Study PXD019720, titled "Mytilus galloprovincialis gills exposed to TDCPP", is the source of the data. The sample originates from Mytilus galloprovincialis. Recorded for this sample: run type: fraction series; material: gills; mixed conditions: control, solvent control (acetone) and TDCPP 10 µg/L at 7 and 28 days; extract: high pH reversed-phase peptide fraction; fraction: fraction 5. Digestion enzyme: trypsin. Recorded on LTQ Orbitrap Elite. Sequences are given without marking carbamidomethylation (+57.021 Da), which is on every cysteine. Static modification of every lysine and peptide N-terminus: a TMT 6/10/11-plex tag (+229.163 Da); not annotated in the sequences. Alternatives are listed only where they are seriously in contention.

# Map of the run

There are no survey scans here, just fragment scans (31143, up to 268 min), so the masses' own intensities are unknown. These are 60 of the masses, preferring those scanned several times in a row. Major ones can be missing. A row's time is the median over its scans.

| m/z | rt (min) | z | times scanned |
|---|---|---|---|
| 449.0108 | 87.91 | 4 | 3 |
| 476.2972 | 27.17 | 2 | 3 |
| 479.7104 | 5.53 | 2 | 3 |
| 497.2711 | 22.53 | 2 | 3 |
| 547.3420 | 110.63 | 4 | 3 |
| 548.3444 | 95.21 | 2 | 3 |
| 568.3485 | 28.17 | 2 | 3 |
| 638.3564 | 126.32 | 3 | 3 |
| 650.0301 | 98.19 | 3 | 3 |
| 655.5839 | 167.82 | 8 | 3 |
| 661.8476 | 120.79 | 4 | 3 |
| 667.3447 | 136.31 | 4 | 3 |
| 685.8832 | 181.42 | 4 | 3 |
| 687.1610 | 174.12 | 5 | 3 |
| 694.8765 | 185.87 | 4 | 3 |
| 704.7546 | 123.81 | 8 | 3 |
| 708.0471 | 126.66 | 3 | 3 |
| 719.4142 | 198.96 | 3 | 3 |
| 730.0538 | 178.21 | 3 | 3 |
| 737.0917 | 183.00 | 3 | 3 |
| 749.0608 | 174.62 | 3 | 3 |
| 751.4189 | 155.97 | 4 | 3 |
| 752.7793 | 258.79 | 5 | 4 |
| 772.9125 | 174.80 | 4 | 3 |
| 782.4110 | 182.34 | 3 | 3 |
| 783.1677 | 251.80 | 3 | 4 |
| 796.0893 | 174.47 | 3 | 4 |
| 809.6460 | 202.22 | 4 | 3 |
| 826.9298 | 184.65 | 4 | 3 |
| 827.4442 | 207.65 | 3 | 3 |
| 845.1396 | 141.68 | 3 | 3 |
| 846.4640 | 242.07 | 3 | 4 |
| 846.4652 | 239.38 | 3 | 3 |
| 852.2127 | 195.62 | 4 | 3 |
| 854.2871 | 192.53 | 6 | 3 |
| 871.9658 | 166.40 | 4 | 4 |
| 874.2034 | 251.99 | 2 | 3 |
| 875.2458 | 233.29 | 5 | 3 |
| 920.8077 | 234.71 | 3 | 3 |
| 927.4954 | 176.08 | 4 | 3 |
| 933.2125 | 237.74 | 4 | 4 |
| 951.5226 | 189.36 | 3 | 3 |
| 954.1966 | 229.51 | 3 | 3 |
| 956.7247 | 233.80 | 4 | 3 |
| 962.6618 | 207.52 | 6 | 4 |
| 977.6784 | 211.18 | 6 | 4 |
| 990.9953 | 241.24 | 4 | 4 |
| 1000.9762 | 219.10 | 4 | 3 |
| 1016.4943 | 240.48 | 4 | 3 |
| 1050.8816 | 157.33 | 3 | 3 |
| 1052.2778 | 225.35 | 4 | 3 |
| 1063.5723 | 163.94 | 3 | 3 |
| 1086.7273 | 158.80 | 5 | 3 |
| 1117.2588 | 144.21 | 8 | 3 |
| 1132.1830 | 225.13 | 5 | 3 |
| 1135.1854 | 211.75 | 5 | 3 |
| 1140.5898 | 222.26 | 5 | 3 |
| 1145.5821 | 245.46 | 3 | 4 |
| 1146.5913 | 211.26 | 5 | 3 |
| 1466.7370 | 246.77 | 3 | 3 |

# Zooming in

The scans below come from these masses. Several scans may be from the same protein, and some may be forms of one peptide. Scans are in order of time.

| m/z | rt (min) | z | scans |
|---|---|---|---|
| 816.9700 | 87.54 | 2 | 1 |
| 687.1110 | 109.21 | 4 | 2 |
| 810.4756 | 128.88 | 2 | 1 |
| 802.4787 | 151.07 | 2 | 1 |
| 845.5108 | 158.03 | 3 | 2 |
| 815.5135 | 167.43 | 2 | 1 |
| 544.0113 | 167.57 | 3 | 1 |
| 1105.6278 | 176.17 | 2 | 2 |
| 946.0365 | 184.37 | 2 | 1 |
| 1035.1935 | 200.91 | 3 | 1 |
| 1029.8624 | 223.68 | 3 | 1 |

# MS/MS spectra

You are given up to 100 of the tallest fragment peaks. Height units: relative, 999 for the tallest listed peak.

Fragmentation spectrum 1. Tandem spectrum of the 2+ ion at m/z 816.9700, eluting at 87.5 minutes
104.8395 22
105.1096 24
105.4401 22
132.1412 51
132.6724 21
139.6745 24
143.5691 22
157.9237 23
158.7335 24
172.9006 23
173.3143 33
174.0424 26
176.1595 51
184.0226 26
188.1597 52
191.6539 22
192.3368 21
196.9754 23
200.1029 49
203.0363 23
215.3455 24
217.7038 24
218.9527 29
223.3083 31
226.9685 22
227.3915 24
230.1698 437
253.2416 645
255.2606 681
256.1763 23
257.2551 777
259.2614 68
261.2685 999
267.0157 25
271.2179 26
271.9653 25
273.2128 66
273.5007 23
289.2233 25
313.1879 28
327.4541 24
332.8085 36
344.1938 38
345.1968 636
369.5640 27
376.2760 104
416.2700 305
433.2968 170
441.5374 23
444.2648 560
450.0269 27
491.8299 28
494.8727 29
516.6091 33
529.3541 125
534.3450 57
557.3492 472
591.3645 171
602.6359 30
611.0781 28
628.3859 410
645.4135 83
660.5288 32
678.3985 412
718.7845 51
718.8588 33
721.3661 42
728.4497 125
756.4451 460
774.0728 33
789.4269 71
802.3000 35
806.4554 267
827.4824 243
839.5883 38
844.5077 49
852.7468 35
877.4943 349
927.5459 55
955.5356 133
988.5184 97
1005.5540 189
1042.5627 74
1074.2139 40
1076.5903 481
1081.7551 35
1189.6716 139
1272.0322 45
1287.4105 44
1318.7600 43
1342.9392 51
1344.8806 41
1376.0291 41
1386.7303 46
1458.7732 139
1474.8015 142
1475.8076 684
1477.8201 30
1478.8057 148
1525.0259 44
Peptide matches: {"DVIAQAQSGTGK": "very high"}
Protein: RNA helicase (MGAL_10B032389, A0A8B6F7Z1)
Peak labels: 376.2760 y1 | 433.2968 y2 | 534.3450 y3 | 591.3645 y4 | 678.3985 y5 | 806.4554 y6 | 877.4943 y7 | 1005.5540 y8 | 1076.5903 y9 | 1189.6716 y10 | 345.1968 b1 | 444.2648 b2 | 557.3492 b3 | 628.3859 b4 | 756.4451 b5 | 827.4824 b6 | 955.5356 b7 | 1042.5627 b8 | 789.4269 y6-NH3 | 988.5184 y8-NH3 | 416.2700 a2 | 529.3541 a3 | 728.4497 a5 | 927.5459 a7 | 200.1029 int. AQ | 313.1879 int. IAQ | 230.1698 whole tag

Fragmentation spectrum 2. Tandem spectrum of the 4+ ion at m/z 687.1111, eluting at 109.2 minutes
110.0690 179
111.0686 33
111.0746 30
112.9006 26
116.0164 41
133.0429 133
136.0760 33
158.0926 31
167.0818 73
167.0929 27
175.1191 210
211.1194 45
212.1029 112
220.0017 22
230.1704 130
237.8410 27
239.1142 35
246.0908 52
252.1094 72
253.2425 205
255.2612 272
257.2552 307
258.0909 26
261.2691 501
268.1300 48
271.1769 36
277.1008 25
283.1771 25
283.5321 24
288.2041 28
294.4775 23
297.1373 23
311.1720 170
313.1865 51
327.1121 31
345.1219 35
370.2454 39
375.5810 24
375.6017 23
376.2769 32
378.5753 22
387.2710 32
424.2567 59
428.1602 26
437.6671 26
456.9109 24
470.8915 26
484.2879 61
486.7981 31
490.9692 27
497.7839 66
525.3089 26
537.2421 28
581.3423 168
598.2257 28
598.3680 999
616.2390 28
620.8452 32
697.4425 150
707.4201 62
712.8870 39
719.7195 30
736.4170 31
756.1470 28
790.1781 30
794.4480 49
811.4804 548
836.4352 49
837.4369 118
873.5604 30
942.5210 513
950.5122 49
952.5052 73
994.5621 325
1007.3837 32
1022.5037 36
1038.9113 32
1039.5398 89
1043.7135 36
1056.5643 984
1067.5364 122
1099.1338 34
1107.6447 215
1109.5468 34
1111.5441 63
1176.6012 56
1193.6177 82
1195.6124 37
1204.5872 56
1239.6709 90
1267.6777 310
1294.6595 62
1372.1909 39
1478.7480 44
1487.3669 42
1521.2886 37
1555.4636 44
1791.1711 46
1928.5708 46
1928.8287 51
Peptide matches: {"KYEDICPSTHNMNVPNVIR": "very high"}
Protein: Translation initiation factor 5A (MGAL_10B070807, A0A8B6BUC5)
Peak labels: 175.1191 y1 | 288.2041 y2 | 387.2710 y3 | 598.3680 y5 | 697.4425 y6 | 811.4804 y7 | 942.5210 y8 | 1056.5643 y9 | 1193.6177 y10 | 1294.6595 y11 | 1478.7480 y13 | 994.5621 b4 | 497.7839 b4++ | 1107.6447 b5 | 1267.6777 b6 | 158.0926 y1-NH3 | 271.1769 y2-NH3 | 370.2454 y3-NH3 | 484.2879 y4-NH3 | 581.3423 y5-NH3 | 794.4480 y7-NH3 | 1039.5398 y9-NH3 | 1176.6012 y10-NH3 | 836.4352 b10-H2O++ | 211.1194 int. TH-CO | 212.1029 int. PN | 239.1142 int. TH | 246.0908 int. NM | 252.1094 int. HN | 258.0909 int. CP | 311.1720 int. NVP | 327.1121 int. CPS-H2O | 345.1219 int. CPS | 424.2567 int. PNVI | 537.2421 int. PSTHN | 110.0690 imm(H) | 133.0429 imm(C(cam)) | 136.0760 imm(Y) | 230.1704 whole tag

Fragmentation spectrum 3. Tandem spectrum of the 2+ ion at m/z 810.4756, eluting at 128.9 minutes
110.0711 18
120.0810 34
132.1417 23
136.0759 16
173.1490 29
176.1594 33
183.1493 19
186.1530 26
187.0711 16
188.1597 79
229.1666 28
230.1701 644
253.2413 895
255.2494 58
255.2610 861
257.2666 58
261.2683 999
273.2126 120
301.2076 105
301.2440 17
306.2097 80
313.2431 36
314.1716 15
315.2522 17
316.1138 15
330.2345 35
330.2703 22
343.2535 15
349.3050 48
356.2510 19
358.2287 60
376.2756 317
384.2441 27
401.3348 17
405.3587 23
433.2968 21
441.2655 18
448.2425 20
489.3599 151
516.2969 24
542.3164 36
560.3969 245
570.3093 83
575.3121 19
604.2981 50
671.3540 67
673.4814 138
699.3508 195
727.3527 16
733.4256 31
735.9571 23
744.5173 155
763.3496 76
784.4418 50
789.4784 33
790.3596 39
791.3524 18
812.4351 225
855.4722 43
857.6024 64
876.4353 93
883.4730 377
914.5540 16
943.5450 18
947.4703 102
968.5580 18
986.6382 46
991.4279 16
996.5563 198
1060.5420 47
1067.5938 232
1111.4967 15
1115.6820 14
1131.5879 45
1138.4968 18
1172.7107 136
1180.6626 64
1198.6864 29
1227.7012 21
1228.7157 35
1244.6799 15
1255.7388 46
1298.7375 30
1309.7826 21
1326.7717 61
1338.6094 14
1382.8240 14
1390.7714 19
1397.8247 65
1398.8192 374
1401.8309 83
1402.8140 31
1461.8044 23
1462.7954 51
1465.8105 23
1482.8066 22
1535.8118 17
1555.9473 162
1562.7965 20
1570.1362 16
Peptide matches: {"AM(ox)GEELAIAIK": "very high"}
Protein: Translation initiation factor 5A (MGAL_10B070807, A0A8B6BUC5)
Peak labels: 376.2756 y1 | 489.3599 y2 | 560.3969 y3 | 673.4814 y4 | 744.5173 y5 | 857.6024 y6 | 986.6382 y7 | 1115.6820 y8 | 1172.7107 y9 | 301.2076 b1 | 448.2425 b2 | 763.3496 b5 | 876.4353 b6 | 947.4703 b7 | 1131.5879 b9 | 1244.6799 b10 | 1255.7388 y10-CH4SO | 384.2441 b2-CH4SO | 441.2655 b3-CH4SO | 570.3093 b4-CH4SO | 699.3508 b5-CH4SO | 812.4351 b6-CH4SO | 883.4730 b7-CH4SO | 996.5563 b8-CH4SO | 1067.5938 b9-CH4SO | 273.2126 a1 | 314.1716 int. ELA | 316.1138 int. GEE | 230.1701 whole tag

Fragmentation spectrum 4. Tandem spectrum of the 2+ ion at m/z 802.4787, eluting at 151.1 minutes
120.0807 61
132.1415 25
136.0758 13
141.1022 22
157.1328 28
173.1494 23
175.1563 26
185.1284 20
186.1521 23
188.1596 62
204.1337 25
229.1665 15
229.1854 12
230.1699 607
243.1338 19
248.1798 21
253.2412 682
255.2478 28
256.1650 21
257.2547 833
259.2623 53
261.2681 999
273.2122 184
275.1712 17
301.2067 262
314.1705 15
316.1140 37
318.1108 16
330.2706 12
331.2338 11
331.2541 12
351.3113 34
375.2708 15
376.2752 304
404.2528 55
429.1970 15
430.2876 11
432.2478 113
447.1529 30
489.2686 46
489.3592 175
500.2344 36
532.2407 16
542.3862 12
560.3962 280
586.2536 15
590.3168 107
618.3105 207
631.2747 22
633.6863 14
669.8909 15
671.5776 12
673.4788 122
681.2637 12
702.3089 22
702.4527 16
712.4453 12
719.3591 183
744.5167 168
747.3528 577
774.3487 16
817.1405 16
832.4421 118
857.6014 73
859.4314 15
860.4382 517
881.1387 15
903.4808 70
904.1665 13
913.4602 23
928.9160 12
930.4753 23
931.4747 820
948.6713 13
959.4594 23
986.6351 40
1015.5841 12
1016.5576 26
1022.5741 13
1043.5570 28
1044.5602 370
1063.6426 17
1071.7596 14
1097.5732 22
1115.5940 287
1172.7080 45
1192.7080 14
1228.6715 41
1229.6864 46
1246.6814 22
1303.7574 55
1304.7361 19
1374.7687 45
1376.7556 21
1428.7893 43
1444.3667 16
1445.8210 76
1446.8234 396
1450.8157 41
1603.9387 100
Compared with scan 3, the neutral mass is about 15.99 Da lighter. Recurring here: scan 3's y1, y2, y3, y4, y5, y6, y7 and y9. Moved by the same mass: scan 3's b2 to 432.2478, b5 to 747.3528, b6 to 860.4382, b7 to 931.4747, b9 to 1115.5940.
Peptide matches: {"AMGEELAIAIK": "very high"}
Protein: Translation initiation factor 5A (MGAL_10B070807, A0A8B6BUC5)
Peak labels: 376.2752 y1 | 489.3592 y2 | 560.3962 y3 | 673.4788 y4 | 744.5167 y5 | 857.6014 y6 | 986.6351 y7 | 1172.7080 y9 | 1303.7574 y10 | 301.2067 b1 | 432.2478 b2 | 489.2686 b3 | 618.3105 b4 | 747.3528 b5 | 860.4382 b6 | 931.4747 b7 | 1044.5602 b8 | 1115.5940 b9 | 1228.6715 b10 | 542.3862 y3-H2O | 913.4602 b7-H2O | 273.2122 a1 | 404.2528 a2 | 590.3168 a4 | 719.3591 a5 | 832.4421 a6 | 903.4808 a7 | 1016.5576 a8 | 1603.9387 p | 157.1328 int. LA-CO | 185.1284 int. LA | 243.1338 int. EL | 256.1650 int. AIA | 314.1705 int. ELA | 316.1140 int. GEE | 318.1108 int. MGE | 429.1970 int. GEEL | 447.1529 int. MGEE | 230.1699 whole tag

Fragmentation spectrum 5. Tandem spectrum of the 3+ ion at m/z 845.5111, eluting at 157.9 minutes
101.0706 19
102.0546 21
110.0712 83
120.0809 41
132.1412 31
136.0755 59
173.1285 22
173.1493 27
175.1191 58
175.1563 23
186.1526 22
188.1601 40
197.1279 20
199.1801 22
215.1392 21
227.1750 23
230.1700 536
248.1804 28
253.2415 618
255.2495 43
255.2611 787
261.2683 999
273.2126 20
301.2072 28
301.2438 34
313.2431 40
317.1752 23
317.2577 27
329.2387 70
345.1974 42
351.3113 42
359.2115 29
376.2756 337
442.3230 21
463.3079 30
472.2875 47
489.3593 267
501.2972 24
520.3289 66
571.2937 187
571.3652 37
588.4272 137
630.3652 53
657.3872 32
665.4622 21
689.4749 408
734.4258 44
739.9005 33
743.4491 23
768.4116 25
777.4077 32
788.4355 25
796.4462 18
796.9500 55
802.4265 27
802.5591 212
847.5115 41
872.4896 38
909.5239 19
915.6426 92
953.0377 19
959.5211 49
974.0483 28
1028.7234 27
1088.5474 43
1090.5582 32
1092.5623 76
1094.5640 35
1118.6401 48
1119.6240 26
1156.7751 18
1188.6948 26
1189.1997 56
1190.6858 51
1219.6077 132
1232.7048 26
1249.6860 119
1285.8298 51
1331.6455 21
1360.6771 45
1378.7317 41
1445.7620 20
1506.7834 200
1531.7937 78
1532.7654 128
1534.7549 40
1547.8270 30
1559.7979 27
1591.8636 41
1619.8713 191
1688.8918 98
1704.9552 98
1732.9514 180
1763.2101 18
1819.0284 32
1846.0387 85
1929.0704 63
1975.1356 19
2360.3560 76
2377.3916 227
Peptide matches: {"DRFEKDEQLLITVIK": "very high"}
Protein: Translation initiation factor 5A (MGAL_10B070807, A0A8B6BUC5)
Peak labels: 376.2756 y1 | 489.3593 y2 | 588.4272 y3 | 689.4749 y4 | 802.5591 y5 | 915.6426 y6 | 1028.7234 y7 | 1156.7751 y8 | 1285.8298 y9 | 345.1974 b1 | 501.2972 b2 | 777.4077 b4 | 1249.6860 b6 | 1378.7317 b7 | 1506.7834 b8 | 1619.8713 b9 | 1732.9514 b10 | 1846.0387 b11 | 974.0483 b12++ | 1929.0704 b12-H2O | 1704.9552 a10 | 101.0706 imm(Q) | 102.0546 imm(E) | 120.0809 imm(F) | 230.1700 whole tag

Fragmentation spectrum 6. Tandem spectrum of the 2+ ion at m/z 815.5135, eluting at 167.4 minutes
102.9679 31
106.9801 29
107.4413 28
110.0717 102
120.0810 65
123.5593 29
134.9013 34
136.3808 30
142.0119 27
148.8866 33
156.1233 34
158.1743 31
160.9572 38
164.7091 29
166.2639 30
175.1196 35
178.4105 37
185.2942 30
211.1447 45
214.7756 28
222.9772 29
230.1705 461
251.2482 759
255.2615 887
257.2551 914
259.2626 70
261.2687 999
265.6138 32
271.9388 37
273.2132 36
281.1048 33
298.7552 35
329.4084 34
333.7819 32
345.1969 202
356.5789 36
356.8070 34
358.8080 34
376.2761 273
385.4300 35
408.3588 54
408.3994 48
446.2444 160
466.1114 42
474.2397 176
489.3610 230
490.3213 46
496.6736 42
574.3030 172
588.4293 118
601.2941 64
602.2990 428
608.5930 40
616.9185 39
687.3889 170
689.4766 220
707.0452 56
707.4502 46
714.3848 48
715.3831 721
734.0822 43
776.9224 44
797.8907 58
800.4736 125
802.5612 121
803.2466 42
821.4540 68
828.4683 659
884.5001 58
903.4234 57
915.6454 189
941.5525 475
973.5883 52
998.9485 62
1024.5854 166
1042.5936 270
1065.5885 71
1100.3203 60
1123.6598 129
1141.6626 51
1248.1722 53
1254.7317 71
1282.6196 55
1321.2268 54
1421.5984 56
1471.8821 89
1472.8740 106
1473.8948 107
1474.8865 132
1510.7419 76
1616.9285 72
Relative to scan 5, this peptide measures about 904.50 Da lighter. Recurring here: that scan's b1, y1, y2, y3, y4, y5 and y6. Moved by the same mass: that scan's b7 to 474.2397 (b2 here), b8 to 602.2990 (b3 here), b9 to 715.3831 (b4 here), b10 to 828.4683 (b5 here), b11 to 941.5525 (b6 here).
Peptide matches: {"DEQLLITVIK": "very high"}
Protein: Translation initiation factor 5A (MGAL_10B070807, A0A8B6BUC5)
Peak labels: 376.2761 y1 | 489.3610 y2 | 588.4293 y3 | 689.4766 y4 | 802.5612 y5 | 915.6454 y6 | 345.1969 b1 | 474.2397 b2 | 602.2990 b3 | 715.3831 b4 | 828.4683 b5 | 941.5525 b6 | 1042.5936 b7 | 1141.6626 b8 | 1024.5854 b7-H2O | 1123.6598 b8-H2O | 446.2444 a2 | 574.3030 a3 | 687.3889 a4 | 800.4736 a5 | 230.1705 whole tag

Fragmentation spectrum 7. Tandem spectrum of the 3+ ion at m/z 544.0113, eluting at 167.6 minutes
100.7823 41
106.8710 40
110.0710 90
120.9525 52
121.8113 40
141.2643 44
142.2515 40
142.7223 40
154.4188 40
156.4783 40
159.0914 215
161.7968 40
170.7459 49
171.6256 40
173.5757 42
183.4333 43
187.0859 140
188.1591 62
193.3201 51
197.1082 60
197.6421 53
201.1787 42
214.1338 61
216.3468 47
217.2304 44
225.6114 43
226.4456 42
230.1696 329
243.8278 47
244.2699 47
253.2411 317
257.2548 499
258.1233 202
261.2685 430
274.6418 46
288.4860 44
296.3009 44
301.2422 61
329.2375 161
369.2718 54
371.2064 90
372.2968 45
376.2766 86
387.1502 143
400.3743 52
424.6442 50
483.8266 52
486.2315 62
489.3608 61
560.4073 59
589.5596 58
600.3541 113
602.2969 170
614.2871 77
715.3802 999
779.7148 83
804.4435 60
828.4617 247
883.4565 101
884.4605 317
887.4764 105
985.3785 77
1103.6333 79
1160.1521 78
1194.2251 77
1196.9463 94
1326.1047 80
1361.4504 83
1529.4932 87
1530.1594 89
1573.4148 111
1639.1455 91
Same neutral mass as scan 6, at another charge and at about the same time. The peaks in common include scan 6's b3, b4, b5, y1 and y2.
Peptide matches: {"DEQLLITVIK": "high"}
Protein: Translation initiation factor 5A (MGAL_10B070807, A0A8B6BUC5)
Peak labels: 376.2766 y1 | 489.3608 y2 | 602.2969 b3 | 715.3802 b4 | 828.4617 b5 | 230.1696 whole tag

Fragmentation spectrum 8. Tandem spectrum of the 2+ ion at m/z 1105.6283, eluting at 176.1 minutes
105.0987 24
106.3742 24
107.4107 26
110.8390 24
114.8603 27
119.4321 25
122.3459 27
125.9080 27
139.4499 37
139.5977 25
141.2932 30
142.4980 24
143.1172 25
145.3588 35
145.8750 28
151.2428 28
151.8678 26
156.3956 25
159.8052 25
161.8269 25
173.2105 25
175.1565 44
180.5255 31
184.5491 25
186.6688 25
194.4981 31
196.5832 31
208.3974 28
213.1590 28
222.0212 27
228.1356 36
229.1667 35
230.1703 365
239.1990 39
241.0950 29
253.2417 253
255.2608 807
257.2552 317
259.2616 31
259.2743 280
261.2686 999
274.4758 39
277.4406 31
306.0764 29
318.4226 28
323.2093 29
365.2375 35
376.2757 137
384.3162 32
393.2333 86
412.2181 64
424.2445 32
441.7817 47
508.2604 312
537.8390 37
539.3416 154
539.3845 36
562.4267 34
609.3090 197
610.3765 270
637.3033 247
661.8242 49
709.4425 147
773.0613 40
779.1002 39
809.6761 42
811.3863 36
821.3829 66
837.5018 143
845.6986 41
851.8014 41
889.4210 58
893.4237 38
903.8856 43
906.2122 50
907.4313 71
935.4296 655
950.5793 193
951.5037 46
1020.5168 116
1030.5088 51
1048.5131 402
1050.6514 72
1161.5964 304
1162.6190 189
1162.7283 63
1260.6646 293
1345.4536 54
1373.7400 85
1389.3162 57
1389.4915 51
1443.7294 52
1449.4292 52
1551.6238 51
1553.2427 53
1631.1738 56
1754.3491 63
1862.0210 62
Peptide matches: {"YDEPSNIIVLQVAYK": "very high"}
Protein: Uncharacterized protein (MGAL_10B081996, A0A8B6C387)
Peak labels: 376.2757 y1 | 539.3416 y2 | 610.3765 y3 | 709.4425 y4 | 837.5018 y5 | 950.5793 y6 | 1162.7283 y8 | 393.2333 b1 | 508.2604 b2 | 637.3033 b3 | 821.3829 b5 | 935.4296 b6 | 1048.5131 b7 | 1161.5964 b8 | 1260.6646 b9 | 1373.7400 b10 | 1030.5088 b7-H2O | 365.2375 a1 | 609.3090 a3 | 907.4313 a6 | 1020.5168 a7 | 412.2181 int. PSNI | 230.1703 whole tag

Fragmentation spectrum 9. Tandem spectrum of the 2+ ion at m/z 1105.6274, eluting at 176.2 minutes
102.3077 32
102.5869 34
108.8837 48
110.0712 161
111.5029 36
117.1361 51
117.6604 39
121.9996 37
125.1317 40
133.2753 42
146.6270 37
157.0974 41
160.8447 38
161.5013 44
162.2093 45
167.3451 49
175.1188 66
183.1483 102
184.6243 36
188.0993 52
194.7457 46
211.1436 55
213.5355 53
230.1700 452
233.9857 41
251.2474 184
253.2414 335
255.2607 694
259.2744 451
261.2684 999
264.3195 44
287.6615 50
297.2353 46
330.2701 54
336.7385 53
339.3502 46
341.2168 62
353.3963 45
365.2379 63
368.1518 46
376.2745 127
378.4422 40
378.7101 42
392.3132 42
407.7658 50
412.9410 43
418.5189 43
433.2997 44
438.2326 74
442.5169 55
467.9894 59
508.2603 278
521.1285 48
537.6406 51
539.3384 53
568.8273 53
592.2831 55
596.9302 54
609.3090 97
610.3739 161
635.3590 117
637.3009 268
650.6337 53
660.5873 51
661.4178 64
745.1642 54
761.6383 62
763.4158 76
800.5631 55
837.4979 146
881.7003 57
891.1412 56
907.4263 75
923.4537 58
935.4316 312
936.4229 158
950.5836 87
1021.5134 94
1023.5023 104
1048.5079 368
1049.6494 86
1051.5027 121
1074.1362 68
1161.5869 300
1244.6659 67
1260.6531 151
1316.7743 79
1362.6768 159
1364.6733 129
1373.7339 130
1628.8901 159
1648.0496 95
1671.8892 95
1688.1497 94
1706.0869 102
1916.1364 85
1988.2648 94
Same precursor as scan 8 and at about the same time. Shared peaks include that scan's b8, b9, b10, y1, y2, y3, y5 and y6.
Peptide matches: {"YDEPSNIIVLQVAYK": "very high"}
Protein: Uncharacterized protein (MGAL_10B081996, A0A8B6C387)
Peak labels: 376.2745 y1 | 539.3384 y2 | 610.3739 y3 | 837.4979 y5 | 950.5836 y6 | 1049.6494 y7 | 508.2603 b2 | 637.3009 b3 | 935.4316 b6 | 1048.5079 b7 | 1161.5869 b8 | 1260.6531 b9 | 1373.7339 b10 | 1671.8892 b13 | 365.2379 a1 | 609.3090 a3 | 907.4263 a6 | 341.2168 int. NII | 230.1700 whole tag

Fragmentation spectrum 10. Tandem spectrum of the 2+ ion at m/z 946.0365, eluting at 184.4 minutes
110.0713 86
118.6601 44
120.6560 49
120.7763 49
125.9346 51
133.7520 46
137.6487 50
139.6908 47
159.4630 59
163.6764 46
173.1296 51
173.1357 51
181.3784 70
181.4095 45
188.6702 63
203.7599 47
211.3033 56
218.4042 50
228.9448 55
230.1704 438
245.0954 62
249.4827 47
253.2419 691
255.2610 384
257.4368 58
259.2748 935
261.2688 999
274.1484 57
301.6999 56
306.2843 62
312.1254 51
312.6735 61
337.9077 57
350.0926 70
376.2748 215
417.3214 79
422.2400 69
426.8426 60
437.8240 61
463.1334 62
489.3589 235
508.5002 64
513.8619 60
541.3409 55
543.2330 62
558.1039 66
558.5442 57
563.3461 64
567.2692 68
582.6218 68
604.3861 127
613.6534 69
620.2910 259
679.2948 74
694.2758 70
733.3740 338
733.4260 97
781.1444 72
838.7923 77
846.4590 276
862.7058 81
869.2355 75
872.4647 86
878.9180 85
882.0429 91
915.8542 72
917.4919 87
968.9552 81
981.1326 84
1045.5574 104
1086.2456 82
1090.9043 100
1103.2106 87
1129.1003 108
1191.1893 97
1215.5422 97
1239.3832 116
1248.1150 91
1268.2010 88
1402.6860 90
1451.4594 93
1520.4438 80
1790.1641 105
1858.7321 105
Peptide matches: {"CTELIAQLEDLK": "very high"}
Protein: Uncharacterized protein (MGAL_10B079030, A0A8B6FLN9)
Peak labels: 376.2748 y1 | 489.3589 y2 | 604.3861 y3 | 733.4260 y4 | 620.2910 b3 | 733.3740 b4 | 846.4590 b5 | 917.4919 b6 | 1045.5574 b7 | 230.1704 whole tag

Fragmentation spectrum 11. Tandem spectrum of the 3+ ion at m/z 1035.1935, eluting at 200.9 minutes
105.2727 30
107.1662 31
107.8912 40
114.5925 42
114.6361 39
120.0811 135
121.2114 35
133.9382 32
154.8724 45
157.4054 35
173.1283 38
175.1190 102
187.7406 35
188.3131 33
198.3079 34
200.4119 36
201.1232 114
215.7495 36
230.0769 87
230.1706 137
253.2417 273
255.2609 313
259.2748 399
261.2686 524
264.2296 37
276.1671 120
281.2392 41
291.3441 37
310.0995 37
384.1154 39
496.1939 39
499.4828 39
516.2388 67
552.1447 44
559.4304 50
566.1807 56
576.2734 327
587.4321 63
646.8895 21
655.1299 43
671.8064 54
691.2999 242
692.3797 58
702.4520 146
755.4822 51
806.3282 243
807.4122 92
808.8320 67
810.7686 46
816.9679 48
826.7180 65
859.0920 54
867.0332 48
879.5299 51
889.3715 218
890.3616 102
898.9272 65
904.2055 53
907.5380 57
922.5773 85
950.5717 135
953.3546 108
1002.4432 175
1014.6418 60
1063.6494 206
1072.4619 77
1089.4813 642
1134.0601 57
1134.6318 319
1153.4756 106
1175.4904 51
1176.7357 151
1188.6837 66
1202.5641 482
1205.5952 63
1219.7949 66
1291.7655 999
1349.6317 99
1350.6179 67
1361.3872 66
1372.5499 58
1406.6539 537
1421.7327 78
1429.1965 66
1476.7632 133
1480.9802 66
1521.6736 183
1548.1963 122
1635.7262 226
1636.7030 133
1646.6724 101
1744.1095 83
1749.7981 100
Peptide matches: {"KDFTLLDINDGFLSLM(ox)DDNGETR": "very high"}
Protein: Translation initiation factor 5A (MGAL_10B070807, A0A8B6BUC5)
Peak labels: 175.1190 y1 | 276.1671 y2 | 576.2734 y5 | 691.2999 y6 | 806.3282 y7 | 953.3546 y8 | 1153.4756 y10 | 587.4321 b1 | 702.4520 b2 | 950.5717 b4 | 1063.6494 b5 | 1176.7357 b6 | 1291.7655 b7 | 1002.4432 y9-CH4SO | 1089.4813 y10-CH4SO | 1202.5641 y11-CH4SO | 1349.6317 y12-CH4SO | 1406.6539 y13-CH4SO | 1521.6736 y14-CH4SO | 1635.7262 y15-CH4SO | 559.4304 a1 | 922.5773 a4 | 120.0811 imm(F) | 230.1706 whole tag

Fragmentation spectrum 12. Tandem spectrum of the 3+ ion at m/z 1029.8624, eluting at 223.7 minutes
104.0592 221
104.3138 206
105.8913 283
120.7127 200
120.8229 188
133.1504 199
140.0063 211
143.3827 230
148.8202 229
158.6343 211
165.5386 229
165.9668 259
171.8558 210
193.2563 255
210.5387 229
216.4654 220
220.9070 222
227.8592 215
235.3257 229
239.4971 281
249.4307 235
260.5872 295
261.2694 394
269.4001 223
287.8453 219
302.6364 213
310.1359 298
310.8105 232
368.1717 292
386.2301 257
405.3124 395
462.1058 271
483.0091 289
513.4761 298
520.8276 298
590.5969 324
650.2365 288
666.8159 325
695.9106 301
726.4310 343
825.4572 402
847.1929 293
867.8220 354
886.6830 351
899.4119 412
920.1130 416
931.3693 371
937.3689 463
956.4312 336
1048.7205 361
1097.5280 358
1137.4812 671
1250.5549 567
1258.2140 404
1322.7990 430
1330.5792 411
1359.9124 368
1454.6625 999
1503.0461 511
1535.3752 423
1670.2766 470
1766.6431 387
Peptide matches: {"KDFTLLDINDGFLSLMDDNGETR": "low"}
Protein: Translation initiation factor 5A (MGAL_10B070807, A0A8B6BUC5), if the peptide is right
Peak labels: 937.3689 y8 | 1137.4812 y10 | 1250.5549 y11 | 1454.6625 y13 | 956.4312 y17++

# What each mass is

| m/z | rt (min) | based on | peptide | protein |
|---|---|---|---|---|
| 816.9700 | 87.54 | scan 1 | DVIAQAQSGTGK | RNA helicase (A0A8B6F7Z1) |
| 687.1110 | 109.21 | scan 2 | KYEDICPSTHNMNVPNVIR | Translation initiation factor 5A (A0A8B6BUC5) |
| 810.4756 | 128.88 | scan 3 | AM(ox)GEELAIAIK | Translation initiation factor 5A (A0A8B6BUC5) |
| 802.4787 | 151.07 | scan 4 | AMGEELAIAIK | Translation initiation factor 5A (A0A8B6BUC5) |
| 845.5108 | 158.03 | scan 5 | DRFEKDEQLLITVIK | Translation initiation factor 5A (A0A8B6BUC5) |
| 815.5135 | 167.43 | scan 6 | DEQLLITVIK | Translation initiation factor 5A (A0A8B6BUC5) |
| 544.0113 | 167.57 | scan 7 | DEQLLITVIK | Translation initiation factor 5A (A0A8B6BUC5) |
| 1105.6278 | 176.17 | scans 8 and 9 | YDEPSNIIVLQVAYK | Uncharacterized protein (A0A8B6C387) |
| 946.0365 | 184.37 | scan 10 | CTELIAQLEDLK | Uncharacterized protein (A0A8B6FLN9) |
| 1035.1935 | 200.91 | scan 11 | KDFTLLDINDGFLSLM(ox)DDNGETR | Translation initiation factor 5A (A0A8B6BUC5) |
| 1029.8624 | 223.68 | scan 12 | KDFTLLDINDGFLSLMDDNGETR (uncertain) | Translation initiation factor 5A (A0A8B6BUC5), if the peptide is right |

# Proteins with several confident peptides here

- Scans 2, 3, 4, 5, 6, 7 and 11: 5 peptides of Translation initiation factor 5A (MGAL_10B070807, A0A8B6BUC5). These scans cover residues 71-112 and 128-153 of its 324 residues. Scan 12 may belong here too.